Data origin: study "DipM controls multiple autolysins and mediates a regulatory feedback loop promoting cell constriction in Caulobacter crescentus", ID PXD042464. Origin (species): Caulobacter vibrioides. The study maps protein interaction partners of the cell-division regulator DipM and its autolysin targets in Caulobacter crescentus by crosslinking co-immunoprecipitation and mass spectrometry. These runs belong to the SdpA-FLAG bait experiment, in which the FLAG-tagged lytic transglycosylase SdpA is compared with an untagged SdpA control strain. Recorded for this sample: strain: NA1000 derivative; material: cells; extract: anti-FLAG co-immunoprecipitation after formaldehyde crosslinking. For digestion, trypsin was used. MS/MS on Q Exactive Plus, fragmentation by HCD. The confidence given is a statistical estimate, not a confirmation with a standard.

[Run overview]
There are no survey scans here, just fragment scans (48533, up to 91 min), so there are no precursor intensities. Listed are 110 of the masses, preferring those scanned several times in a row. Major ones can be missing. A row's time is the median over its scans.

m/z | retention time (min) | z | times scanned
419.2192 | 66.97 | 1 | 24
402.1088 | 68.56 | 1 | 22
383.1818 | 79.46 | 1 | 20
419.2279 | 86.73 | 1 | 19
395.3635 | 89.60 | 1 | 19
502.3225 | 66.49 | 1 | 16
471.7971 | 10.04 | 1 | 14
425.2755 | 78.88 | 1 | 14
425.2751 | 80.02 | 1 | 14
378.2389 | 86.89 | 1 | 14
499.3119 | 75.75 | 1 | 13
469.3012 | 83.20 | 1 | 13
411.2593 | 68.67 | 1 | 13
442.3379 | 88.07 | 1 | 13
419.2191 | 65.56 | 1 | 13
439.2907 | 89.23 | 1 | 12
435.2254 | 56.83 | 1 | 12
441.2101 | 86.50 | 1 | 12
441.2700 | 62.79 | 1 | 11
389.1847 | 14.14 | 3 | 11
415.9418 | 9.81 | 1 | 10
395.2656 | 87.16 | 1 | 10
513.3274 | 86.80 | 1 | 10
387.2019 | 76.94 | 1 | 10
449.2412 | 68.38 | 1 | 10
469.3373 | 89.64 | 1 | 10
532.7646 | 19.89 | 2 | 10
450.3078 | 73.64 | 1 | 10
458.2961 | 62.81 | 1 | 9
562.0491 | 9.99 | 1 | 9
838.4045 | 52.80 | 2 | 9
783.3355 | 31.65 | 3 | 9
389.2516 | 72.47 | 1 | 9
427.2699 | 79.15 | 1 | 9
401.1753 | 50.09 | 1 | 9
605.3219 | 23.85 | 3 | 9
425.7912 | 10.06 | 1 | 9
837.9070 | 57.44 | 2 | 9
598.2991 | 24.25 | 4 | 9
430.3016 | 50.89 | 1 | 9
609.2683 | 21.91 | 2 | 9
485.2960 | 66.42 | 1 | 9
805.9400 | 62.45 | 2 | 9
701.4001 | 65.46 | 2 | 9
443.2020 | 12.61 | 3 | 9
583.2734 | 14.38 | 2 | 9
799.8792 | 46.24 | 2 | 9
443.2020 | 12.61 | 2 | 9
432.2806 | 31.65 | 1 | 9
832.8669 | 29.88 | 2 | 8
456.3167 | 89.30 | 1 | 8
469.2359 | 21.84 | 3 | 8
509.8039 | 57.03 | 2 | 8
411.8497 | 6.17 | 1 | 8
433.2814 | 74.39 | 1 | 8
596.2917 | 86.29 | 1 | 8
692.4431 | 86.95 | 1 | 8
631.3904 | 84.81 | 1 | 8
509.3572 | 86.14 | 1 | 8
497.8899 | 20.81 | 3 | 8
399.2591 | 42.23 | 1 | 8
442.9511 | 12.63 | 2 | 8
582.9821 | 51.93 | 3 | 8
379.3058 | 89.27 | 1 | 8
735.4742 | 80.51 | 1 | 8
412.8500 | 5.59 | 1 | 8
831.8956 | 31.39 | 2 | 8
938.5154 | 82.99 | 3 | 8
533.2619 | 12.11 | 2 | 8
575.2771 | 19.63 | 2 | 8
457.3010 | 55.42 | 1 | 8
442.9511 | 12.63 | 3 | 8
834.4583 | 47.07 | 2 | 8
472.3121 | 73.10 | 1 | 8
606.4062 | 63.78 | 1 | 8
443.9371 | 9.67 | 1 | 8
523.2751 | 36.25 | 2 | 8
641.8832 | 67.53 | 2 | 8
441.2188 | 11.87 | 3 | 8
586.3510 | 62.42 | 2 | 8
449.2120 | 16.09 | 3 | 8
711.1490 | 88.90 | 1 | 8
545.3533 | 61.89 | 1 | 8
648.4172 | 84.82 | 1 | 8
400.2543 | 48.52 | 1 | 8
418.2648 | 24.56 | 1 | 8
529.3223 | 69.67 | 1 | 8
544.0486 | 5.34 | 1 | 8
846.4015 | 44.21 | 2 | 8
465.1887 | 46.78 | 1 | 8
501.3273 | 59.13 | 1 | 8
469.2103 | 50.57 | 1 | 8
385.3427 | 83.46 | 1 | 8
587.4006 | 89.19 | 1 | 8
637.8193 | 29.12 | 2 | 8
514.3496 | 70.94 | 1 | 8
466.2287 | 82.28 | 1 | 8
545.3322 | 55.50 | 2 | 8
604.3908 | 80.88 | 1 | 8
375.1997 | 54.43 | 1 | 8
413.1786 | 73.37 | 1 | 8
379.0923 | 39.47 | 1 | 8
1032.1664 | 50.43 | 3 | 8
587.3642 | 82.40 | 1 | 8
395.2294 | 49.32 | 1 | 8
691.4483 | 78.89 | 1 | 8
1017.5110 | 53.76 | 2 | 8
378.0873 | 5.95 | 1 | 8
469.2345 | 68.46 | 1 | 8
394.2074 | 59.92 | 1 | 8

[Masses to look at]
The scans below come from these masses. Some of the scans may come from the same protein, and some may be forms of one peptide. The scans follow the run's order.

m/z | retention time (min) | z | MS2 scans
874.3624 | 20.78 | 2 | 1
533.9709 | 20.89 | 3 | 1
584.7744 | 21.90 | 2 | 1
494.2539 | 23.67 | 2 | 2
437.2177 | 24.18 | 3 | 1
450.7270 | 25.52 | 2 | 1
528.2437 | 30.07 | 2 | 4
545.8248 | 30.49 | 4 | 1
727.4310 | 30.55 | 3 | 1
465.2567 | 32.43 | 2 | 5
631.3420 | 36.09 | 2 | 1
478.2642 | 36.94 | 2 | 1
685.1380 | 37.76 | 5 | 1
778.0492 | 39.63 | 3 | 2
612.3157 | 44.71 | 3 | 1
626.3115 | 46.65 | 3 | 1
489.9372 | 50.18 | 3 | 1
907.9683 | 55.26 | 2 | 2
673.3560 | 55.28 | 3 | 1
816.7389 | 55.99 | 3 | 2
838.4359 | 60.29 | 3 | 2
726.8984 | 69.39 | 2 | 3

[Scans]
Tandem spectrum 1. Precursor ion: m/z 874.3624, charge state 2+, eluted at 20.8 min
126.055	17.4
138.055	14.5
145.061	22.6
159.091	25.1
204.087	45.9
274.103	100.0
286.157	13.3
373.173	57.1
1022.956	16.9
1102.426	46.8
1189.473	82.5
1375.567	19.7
Candidate sequences:
1. SGEVWSGGSGGSGHTDDVG, fairly confident
Source protein: TolB protein (CCNA_00115, A0A0H3C2S9)
Ions assigned: 145.061 is b2, 159.091 is Imm-W, 274.103 is b3, 286.157 is VW internal, 373.173 is b4, 1102.426 is y13, 1189.473 is y14, 1375.567 is y15

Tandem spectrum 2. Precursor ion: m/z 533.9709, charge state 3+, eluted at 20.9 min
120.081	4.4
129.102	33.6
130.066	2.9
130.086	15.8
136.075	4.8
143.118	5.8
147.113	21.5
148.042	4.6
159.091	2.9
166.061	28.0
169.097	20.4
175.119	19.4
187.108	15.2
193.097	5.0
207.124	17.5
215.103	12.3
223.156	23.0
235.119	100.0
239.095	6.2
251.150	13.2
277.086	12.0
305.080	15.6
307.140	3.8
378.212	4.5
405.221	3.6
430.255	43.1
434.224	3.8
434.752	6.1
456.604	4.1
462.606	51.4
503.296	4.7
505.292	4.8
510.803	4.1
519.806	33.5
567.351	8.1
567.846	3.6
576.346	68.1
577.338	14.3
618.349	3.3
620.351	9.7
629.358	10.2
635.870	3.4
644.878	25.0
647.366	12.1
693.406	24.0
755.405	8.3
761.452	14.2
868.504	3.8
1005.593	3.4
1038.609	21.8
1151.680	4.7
Candidate sequences: not identified

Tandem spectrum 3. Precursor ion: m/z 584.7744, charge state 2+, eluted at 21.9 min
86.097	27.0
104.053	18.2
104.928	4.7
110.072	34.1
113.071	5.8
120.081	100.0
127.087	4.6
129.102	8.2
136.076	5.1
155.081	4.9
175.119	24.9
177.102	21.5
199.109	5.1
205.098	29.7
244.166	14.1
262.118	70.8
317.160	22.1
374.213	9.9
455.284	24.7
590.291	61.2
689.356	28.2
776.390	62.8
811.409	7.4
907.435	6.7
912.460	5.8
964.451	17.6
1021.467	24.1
Candidate sequences:
1. FGGMSVSEAQR, confident
Source protein: Transposase (CCNA_00548, A0A0H3CAT5)
Ions assigned: 104.053 is Imm-M, 120.081 is Imm-F, 175.119 is y1, 177.102 is a2, 205.098 is b2, 262.118 is b3, 374.213 is y3, 590.291 is y5, 689.356 is y6, 776.390 is y7, 907.435 is y8, 964.451 is y9, 1021.467 is y10

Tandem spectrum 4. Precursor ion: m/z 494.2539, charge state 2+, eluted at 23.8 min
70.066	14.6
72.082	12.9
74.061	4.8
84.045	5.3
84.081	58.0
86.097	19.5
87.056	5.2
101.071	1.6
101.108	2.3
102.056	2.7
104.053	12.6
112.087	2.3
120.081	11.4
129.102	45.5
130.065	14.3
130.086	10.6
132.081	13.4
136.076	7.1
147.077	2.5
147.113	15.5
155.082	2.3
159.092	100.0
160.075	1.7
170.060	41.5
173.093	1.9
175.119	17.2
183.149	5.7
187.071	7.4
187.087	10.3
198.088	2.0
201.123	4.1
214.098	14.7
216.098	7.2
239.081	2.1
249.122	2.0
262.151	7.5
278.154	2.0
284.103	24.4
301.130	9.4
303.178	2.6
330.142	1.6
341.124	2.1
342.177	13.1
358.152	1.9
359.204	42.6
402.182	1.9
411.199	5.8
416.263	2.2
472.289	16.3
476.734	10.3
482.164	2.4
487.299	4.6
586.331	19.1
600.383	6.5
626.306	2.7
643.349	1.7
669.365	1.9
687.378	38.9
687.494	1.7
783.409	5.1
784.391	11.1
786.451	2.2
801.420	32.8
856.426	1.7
Candidate sequences:
1. WNTNLPSR, confident
Source protein: L-lysine 6-oxidase (CCNA_00591, A0A0H3C436)
Ions assigned: 70.066 is Imm-P, 74.061 is Imm-T, 86.097 is Imm-L/I, 87.056 is Imm-N, 112.087 is Imm-R-NH3, 159.092 is Imm-W, 175.119 is y1, 198.088 is NT-H2O internal, 216.098 is NT internal, 262.151 is y2, 284.103 is b2-NH3, 301.130 is b2, 330.142 is NTN internal, 342.177 is y3-NH3, 359.204 is y3, 472.289 is y4, 586.331 is y5, 669.365 is y6-H2O, 687.378 is y6, 783.409 is y7-H2O, 784.391 is y7-NH3, 801.420 is y7

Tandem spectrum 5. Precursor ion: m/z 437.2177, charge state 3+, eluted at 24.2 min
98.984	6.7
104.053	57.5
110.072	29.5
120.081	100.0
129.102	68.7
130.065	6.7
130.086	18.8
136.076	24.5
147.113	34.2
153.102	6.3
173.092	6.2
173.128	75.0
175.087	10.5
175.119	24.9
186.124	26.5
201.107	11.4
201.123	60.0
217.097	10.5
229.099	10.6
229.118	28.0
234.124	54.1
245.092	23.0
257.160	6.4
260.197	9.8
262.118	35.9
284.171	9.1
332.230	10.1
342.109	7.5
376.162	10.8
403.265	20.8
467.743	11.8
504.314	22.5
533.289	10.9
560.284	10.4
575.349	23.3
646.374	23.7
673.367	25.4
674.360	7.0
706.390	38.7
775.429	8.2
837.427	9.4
Candidate sequences:
1. NFNPMMATAGKK, confident
Source protein: Succinyl-CoA:3-ketoacid-coenzyme A transferase subunit A (CCNA_00206, A0A0H3C5D7)
Ions assigned: 104.053 is Imm-M, 120.081 is Imm-F, 129.102 is y1-H2O, 130.086 is y1-NH3, 147.113 is y1, 173.092 is AT internal, 186.124 is GK internal, 201.107 is PM-CO internal, 229.099 is PM internal, 234.124 is a2, 245.092 is b2-NH3, 257.160 is AGK internal, 262.118 is b2, 332.230 is y3, 376.162 is b3, 403.265 is y4, 467.743 is y9 2+, 504.314 is y5, 575.349 is y6, 706.390 is y7, 837.427 is y8

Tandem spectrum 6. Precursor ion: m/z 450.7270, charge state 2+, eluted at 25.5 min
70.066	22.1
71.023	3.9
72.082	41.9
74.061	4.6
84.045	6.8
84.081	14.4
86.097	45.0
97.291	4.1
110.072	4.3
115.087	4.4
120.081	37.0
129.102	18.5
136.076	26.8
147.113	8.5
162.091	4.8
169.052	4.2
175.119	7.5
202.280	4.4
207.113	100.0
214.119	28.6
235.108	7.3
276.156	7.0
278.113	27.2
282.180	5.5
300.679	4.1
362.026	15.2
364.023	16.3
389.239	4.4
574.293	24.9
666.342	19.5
Candidate sequences:
1. SFYNIEK, confident
Source protein: Ribosomal silencing factor RsfS (rsfS, A0A0H3CCI2)
Ions assigned: 84.045 is Imm-E-H2O, 84.081 is Imm-K-NH3, 86.097 is Imm-L/I, 120.081 is Imm-F, 129.102 is y1-H2O, 136.076 is Imm-Y, 147.113 is y1, 207.113 is a2, 235.108 is b2, 276.156 is y2, 278.113 is YN internal, 389.239 is y3, 666.342 is y5

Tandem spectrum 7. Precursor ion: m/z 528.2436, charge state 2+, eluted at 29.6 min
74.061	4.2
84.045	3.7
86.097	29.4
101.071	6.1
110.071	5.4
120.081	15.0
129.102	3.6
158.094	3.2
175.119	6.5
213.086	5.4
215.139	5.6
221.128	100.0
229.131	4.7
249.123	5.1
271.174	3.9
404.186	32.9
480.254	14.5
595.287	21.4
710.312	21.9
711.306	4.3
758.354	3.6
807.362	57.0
Candidate sequences:
1. TFPDDSFAR, confident
Source protein: L-lysine 6-oxidase (CCNA_00591, A0A0H3C436)
Ions assigned: 74.061 is a1, 120.081 is Imm-F, 158.094 is y1-NH3, 175.119 is y1, 213.086 is PD internal, 221.128 is a2, 229.131 is y2-NH3, 249.123 is b2, 404.186 is y7 2+, 480.254 is y4, 595.287 is y5, 710.312 is y6, 807.362 is y7

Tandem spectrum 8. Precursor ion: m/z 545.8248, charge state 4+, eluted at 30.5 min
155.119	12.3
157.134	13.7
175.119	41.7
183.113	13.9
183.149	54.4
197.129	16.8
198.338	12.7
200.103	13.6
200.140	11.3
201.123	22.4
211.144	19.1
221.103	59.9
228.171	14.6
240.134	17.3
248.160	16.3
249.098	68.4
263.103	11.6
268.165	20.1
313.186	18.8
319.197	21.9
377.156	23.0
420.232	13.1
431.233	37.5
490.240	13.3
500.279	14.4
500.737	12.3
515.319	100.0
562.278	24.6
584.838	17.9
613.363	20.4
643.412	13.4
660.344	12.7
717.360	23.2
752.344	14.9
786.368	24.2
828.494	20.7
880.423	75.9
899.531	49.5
Candidate sequences:
1. KAQTALKDLQAIAGQKPVATK, confident
Source protein: Large ribosomal subunit protein uL5 (rplE, B8H4E6)
Ions assigned: 183.113 is b2-NH3, 200.140 is b2, 201.123 is y4-NH3 2+, 248.160 is y2, 268.165 is PVA internal, 313.186 is LQA internal, 319.197 is y3, 420.232 is b8-NH3 2+, 500.279 is b5, 515.319 is y5, 584.838 is b11 2+, 613.363 is b6, 643.412 is y6, 828.494 is y8, 899.531 is y9

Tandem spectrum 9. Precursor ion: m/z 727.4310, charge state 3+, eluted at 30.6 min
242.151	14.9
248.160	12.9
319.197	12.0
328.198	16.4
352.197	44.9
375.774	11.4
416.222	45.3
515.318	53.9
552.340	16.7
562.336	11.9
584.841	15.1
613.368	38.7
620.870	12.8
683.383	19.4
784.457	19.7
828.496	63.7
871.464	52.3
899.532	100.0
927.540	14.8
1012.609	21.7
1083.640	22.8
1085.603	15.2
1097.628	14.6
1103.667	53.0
The same neutral mass as scan 8, at another charge and at about the same time. Shared peaks include that scan's b6, b11 2+, y2, y3, y5, y8 and y9.
Candidate sequences:
1. KAQTALKDLQAIAGQKPVATK, fairly confident
Source protein: Large ribosomal subunit protein uL5 (rplE, B8H4E6)
Ions assigned: 248.160 is y2, 319.197 is y3, 328.198 is b3, 515.318 is y5, 584.841 is b11 2+, 613.368 is b6, 784.457 is y15 2+, 828.496 is y8, 899.532 is y9, 1012.609 is y10, 1083.640 is y11, 1097.628 is b10
Likely interfering peptide: AVAETISTGPIPGSR [z=2] - 242.151 is b3, 416.222 is y4, 683.383 is y7, 871.464 is y9

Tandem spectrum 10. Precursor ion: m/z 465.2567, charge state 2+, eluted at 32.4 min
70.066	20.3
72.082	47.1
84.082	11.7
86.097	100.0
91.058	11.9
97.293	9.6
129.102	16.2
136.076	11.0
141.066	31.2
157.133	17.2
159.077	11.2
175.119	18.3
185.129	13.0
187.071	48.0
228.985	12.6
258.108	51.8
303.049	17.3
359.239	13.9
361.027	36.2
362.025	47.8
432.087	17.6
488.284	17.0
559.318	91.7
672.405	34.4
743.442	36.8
Candidate sequences:
1. ADALAELAR, confident
Source protein: Inner membrane protein (CCNA_00072, A0A0H3C2N3)
Ions assigned: 86.097 is Imm-L/I, 157.133 is AL-CO internal, 159.077 is a2, 175.119 is y1, 185.129 is AL internal, 187.071 is b2, 258.108 is b3, 359.239 is y3, 488.284 is y4, 559.318 is y5, 672.405 is y6, 743.442 is y7

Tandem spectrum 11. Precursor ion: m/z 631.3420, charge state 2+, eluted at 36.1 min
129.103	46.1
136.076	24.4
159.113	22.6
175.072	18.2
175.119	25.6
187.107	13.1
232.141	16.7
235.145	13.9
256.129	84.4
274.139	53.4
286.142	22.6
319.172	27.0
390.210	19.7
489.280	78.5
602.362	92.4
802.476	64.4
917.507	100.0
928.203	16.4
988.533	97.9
Candidate sequences:
1. SSVADSLIVASGR, confident
Source protein: Ribosomal silencing factor RsfS (rsfS, A0A0H3CCI2)
Ions assigned: 159.113 is SV-CO internal, 175.072 is b2, 175.119 is y1, 187.107 is SV internal, 232.141 is y2, 256.129 is b3-H2O, 274.139 is b3, 286.142 is VAD internal, 319.172 is y3, 390.210 is y4, 489.280 is y5, 602.362 is y6, 802.476 is y8, 917.507 is y9

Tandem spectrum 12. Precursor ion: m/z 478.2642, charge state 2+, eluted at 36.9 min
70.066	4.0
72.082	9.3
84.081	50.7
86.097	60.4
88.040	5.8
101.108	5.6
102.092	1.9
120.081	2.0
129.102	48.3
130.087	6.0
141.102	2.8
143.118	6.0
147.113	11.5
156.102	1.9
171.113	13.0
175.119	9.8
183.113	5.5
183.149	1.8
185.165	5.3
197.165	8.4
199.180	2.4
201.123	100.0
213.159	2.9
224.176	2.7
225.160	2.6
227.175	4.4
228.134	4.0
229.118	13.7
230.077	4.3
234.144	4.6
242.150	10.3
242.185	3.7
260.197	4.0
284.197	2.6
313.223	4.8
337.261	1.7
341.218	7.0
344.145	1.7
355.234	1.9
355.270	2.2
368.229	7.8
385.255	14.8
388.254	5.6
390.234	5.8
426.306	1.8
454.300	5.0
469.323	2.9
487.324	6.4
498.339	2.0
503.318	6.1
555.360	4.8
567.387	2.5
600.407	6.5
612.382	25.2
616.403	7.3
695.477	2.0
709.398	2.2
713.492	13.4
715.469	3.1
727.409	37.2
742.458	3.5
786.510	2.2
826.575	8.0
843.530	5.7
Candidate sequences:
1. DLDGGLPIR, confident
Source protein: L-lysine 6-oxidase (CCNA_00591, A0A0H3C436)
Ions assigned: 70.066 is Imm-P, 86.097 is Imm-L/I, 88.040 is a1, 175.119 is y1, 201.123 is a2, 228.134 is GGL internal, 229.118 is b2, 230.077 is DGG internal, 344.145 is b3, 368.229 is y3-NH3, 385.255 is y3, 498.339 is y4, 555.360 is y5, 612.382 is y6, 709.398 is y7-H2O, 727.409 is y7
Likely interfering peptide: LGAVIIGVSK [z=2] - 147.113 is y1, 171.113 is b2, 234.144 is y2, 242.150 is b3, 341.218 is b4, 390.234 is y4, 454.300 is b5, 503.318 is y5, 567.387 is b6, 616.403 is y6, 715.469 is y7, 786.510 is y8, 843.530 is y9

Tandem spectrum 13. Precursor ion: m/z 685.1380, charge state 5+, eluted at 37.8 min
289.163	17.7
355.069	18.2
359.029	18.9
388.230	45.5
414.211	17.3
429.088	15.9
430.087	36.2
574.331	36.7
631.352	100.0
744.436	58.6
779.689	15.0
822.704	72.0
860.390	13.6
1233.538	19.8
Candidate sequences:
1. IYHYPDQTGGKERYPC[Carbamidomethyl]GQGEEIVIGSVVGGR, fairly confident
Source protein: L-lysine 6-oxidase (CCNA_00591, A0A0H3C436)
Ions assigned: 289.163 is y3, 388.230 is y4, 414.211 is b3, 574.331 is y6, 631.352 is y7, 744.436 is y8, 779.689 is b20 3+, 822.704 is b21 3+, 860.390 is b22 3+, 1233.538 is b21 2+

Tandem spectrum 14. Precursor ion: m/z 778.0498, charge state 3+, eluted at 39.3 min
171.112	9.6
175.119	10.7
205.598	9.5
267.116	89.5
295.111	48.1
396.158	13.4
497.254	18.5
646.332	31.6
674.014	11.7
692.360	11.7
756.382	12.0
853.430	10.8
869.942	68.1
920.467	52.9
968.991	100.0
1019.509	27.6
Candidate sequences:
1. MYTPTGGIETLGELRTDQHGR, fairly confident
Source protein: L-lysine 6-oxidase (CCNA_00591, A0A0H3C436)
Ions assigned: 171.112 is GI internal, 175.119 is y1, 267.116 is a2, 295.111 is b2, 396.158 is b3, 497.254 is y4, 646.332 is y18 3+, 756.382 is y13 2+, 869.942 is y16 2+, 920.467 is y17 2+, 968.991 is y18 2+, 1019.509 is y19 2+

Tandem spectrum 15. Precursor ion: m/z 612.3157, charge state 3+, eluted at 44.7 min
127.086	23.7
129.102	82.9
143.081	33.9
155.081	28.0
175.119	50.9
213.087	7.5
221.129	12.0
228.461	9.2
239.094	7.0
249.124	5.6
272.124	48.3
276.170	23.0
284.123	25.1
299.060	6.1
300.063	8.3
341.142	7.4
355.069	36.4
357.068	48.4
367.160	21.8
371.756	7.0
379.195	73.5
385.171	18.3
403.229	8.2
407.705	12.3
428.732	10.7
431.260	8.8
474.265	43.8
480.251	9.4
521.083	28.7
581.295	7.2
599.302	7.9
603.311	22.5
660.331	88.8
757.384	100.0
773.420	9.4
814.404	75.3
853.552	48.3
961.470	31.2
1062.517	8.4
Candidate sequences:
1. FKPDATLTFGPGEALDR, confident
Source protein: L-lysine 6-oxidase (CCNA_00591, A0A0H3C436)
Ions assigned: 127.086 is GP-CO internal, 155.081 is GP internal, 175.119 is y1, 213.087 is PD internal, 221.129 is TF-CO internal, 249.124 is TF internal, 276.170 is b2, 284.123 is PDA internal, 341.142 is GPGE internal, 379.195 is y7 2+, 385.171 is PDAT internal, 403.229 is y3, 407.705 is y8 2+, 428.732 is b8-H2O 2+, 474.265 is y4, 599.302 is PDATLT internal, 603.311 is y5, 660.331 is b6, 757.384 is y7, 773.420 is b7, 814.404 is y8, 961.470 is y9, 1062.517 is y10

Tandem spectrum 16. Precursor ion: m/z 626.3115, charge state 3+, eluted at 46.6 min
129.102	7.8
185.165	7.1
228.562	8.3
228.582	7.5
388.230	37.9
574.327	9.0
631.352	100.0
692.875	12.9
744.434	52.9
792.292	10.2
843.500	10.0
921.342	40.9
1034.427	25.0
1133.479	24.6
Compared with scan 13, the neutral mass is about 1544.74 Da lighter. Recurring here: scan 13's y4, y6, y7 and y8.
Candidate sequences:
1. YPC[Carbamidomethyl]GQGEEIVIGSVVGGR, fairly confident
Source protein: L-lysine 6-oxidase (CCNA_00591, A0A0H3C436)
Ions assigned: 388.230 is y4, 574.327 is y6, 631.352 is y7, 744.434 is y8, 792.292 is b7, 843.500 is y9, 921.342 is b8, 1034.427 is b9, 1133.479 is b10

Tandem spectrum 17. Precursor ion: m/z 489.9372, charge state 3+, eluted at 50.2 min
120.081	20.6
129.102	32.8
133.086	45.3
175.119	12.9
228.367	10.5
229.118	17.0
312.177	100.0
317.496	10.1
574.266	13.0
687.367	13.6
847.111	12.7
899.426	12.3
Candidate sequences:
1. KLDLVPDLFDHR, fairly confident
Source protein: L-lysine 6-oxidase (CCNA_00591, A0A0H3C436)
Ions assigned: 120.081 is Imm-F, 175.119 is y1, 229.118 is LD internal, 312.177 is y2, 574.266 is y4, 687.367 is y5, 899.426 is y7

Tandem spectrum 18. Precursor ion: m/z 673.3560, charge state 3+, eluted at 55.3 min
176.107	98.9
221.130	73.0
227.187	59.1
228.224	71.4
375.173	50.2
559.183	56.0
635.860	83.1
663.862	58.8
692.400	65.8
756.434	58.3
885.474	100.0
Candidate sequences:
1. FTEEQIIGILRENEAGAK, tentative
Source protein: Transposase (CCNA_00548, A0A0H3CAT5), if the peptide is right
Ions assigned: 221.130 is a2, 635.860 is y12 2+, 692.400 is y13 2+, 756.434 is y14 2+, 885.474 is y16 2+

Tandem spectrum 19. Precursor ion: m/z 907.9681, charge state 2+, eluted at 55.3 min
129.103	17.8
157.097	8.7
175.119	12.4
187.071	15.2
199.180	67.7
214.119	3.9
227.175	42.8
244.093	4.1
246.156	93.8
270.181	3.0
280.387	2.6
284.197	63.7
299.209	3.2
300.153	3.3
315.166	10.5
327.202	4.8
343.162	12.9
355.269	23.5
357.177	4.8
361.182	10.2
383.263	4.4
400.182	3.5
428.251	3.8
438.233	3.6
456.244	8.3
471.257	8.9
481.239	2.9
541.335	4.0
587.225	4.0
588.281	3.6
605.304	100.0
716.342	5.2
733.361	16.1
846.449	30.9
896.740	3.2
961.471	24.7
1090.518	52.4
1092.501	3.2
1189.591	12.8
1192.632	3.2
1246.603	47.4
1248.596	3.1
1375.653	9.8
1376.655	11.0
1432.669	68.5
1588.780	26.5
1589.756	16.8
Candidate sequences:
1. LIGVGEGVEDLQPFDAR, confident
Source protein: Signal recognition particle receptor FtsY (ftsY, A0A0H3CEE0)
Ions assigned: 129.103 is GV-CO internal, 157.097 is GV internal, 175.119 is y1, 187.071 is GE internal, 199.180 is a2, 214.119 is GVG internal, 227.175 is b2, 244.093 is GEG internal, 246.156 is y2, 270.181 is IGV internal, 284.197 is b3, 327.202 is IGVG internal, 343.162 is GVGE internal, 355.269 is a4, 357.177 is DLQ internal, 361.182 is y3, 383.263 is b4, 481.239 is y8 2+, 588.281 is y5-NH3, 605.304 is y5, 716.342 is y6-NH3, 733.361 is y6, 846.449 is y7, 961.471 is y8, 1090.518 is y9, 1189.591 is y10, 1192.632 is b12-H2O, 1246.603 is y11, 1375.653 is y12, 1376.655 is y12 M+1, 1432.669 is y13, 1588.780 is y15

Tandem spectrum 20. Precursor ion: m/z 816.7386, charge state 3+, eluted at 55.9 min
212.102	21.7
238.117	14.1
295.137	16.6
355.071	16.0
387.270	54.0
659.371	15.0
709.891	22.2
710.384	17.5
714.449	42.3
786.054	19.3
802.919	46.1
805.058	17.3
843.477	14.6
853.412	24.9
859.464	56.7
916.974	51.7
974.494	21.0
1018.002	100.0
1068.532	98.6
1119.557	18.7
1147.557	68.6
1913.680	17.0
Candidate sequences:
1. GPGTTSDDLGETGRFQDLVDIVR, confident
Source protein: L-lysine 6-oxidase (CCNA_00591, A0A0H3C436)
Ions assigned: 212.102 is b3, 295.137 is b4-H2O, 387.270 is y3, 659.371 is y11 2+, 709.891 is y12 2+, 714.449 is y6, 802.919 is y14 2+, 859.464 is y15 2+, 916.974 is y16 2+, 974.494 is y17 2+, 1018.002 is y18 2+, 1068.532 is y19 2+, 1147.557 is y21 2+

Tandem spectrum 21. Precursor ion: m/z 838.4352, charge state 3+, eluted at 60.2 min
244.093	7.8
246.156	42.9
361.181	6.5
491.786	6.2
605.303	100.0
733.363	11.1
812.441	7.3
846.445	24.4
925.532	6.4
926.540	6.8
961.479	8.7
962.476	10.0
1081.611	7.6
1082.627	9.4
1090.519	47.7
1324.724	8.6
Compared with scan 19, the neutral mass is about 698.36 Da heavier. Recurring here: that scan's y2, y3, y5, y6, y7, y8 and y9. Shifted by that mass: that scan's b2 to 925.532 (b9 here), b4 to 1081.611 (b11 here).
Candidate sequences:
1. ASDSPIKLIGVGEGVEDLQPFDAR, confident
Source protein: Signal recognition particle receptor FtsY (ftsY, A0A0H3CEE0)
Ions assigned: 244.093 is GEG internal, 246.156 is y2, 361.181 is y3, 491.786 is b10 2+, 605.303 is y5, 733.363 is y6, 812.441 is b8, 846.445 is y7, 925.532 is b9, 926.540 is b9 M+1, 961.479 is y8, 962.476 is y8 M+1, 1081.611 is b11, 1090.519 is y9, 1324.724 is b14

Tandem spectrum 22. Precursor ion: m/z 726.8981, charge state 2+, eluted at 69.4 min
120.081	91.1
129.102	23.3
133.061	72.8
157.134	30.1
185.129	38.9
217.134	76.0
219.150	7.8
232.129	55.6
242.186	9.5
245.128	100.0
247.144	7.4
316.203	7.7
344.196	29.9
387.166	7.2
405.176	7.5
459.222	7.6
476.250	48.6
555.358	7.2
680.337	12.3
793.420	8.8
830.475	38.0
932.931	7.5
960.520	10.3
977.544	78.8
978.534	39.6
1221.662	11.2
Candidate sequences:
1. ALLKEFQFPFVN, confident
Source protein: Large ribosomal subunit protein uL5 (rplE, B8H4E6)
Ions assigned: 120.081 is Imm-F, 133.061 is y1, 157.134 is a2, 185.129 is b2, 217.134 is FP-CO internal, 219.150 is FV-CO internal, 232.129 is y2, 242.186 is LK internal, 245.128 is FP internal, 247.144 is FV internal, 344.196 is PFV internal, 387.166 is EFQ-H2O internal, 405.176 is EFQ internal, 459.222 is y4-NH3, 476.250 is y4, 830.475 is b7, 960.520 is b8-NH3, 977.544 is b8, 1221.662 is b10

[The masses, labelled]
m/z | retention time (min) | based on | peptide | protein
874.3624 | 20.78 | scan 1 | SGEVWSGGSGGSGHTDDVG | TolB protein (A0A0H3C2S9)
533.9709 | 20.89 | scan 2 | unknown | -
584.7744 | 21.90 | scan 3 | FGGMSVSEAQR | Transposase (A0A0H3CAT5)
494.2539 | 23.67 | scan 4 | WNTNLPSR | L-lysine 6-oxidase (A0A0H3C436)
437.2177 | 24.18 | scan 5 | NFNPMMATAGKK | Succinyl-CoA:3-ketoacid-coenzyme A transferase subunit A (A0A0H3C5D7)
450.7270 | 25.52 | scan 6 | SFYNIEK | rsfS
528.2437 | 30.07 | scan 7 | TFPDDSFAR | L-lysine 6-oxidase (A0A0H3C436)
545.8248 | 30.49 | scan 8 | KAQTALKDLQAIAGQKPVATK | rplE
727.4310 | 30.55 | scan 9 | KAQTALKDLQAIAGQKPVATK | rplE
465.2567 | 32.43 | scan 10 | ADALAELAR | Inner membrane protein (A0A0H3C2N3)
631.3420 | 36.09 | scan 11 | SSVADSLIVASGR | rsfS
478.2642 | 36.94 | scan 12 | DLDGGLPIR | L-lysine 6-oxidase (A0A0H3C436)
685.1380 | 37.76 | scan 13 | IYHYPDQTGGKERYPC[Carbamidomethyl]GQGEEIVIGSVVGGR | L-lysine 6-oxidase (A0A0H3C436)
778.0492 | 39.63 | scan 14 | MYTPTGGIETLGELRTDQHGR | L-lysine 6-oxidase (A0A0H3C436)
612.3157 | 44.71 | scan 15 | FKPDATLTFGPGEALDR | L-lysine 6-oxidase (A0A0H3C436)
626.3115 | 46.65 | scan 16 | YPC[Carbamidomethyl]GQGEEIVIGSVVGGR | L-lysine 6-oxidase (A0A0H3C436)
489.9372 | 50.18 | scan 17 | KLDLVPDLFDHR | L-lysine 6-oxidase (A0A0H3C436)
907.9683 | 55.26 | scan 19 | LIGVGEGVEDLQPFDAR | ftsY
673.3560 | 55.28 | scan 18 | FTEEQIIGILRENEAGAK (uncertain) | Transposase (A0A0H3CAT5), if the peptide is right
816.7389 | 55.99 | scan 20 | GPGTTSDDLGETGRFQDLVDIVR | L-lysine 6-oxidase (A0A0H3C436)
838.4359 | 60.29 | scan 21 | ASDSPIKLIGVGEGVEDLQPFDAR | ftsY
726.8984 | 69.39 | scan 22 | ALLKEFQFPFVN | rplE

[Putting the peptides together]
- Scans 4, 7, 12, 13, 14, 15, 16, 17 and 20: 9 peptides of L-lysine 6-oxidase (CCNA_00591, A0A0H3C436). These scans cover residues 45-53, 82-112, 213-242, 339-350, 375-382, 456-472 and 616-638 of its 687 residues.
- Scans 6 and 11: 2 peptides of Ribosomal silencing factor RsfS (rsfS, A0A0H3CCI2). These scans cover residues 59-71 and 124-130 of its 143 residues.
- Scans 8, 9 and 22: 2 peptides of Large ribosomal subunit protein uL5 (rplE, B8H4E6). These scans cover residues 55-75 and 174-185 of its 185 residues.
- Scans 19 and 21: 2 peptides of Signal recognition particle receptor FtsY (ftsY, A0A0H3CEE0). These scans cover residues 279-302 of its 313 residues.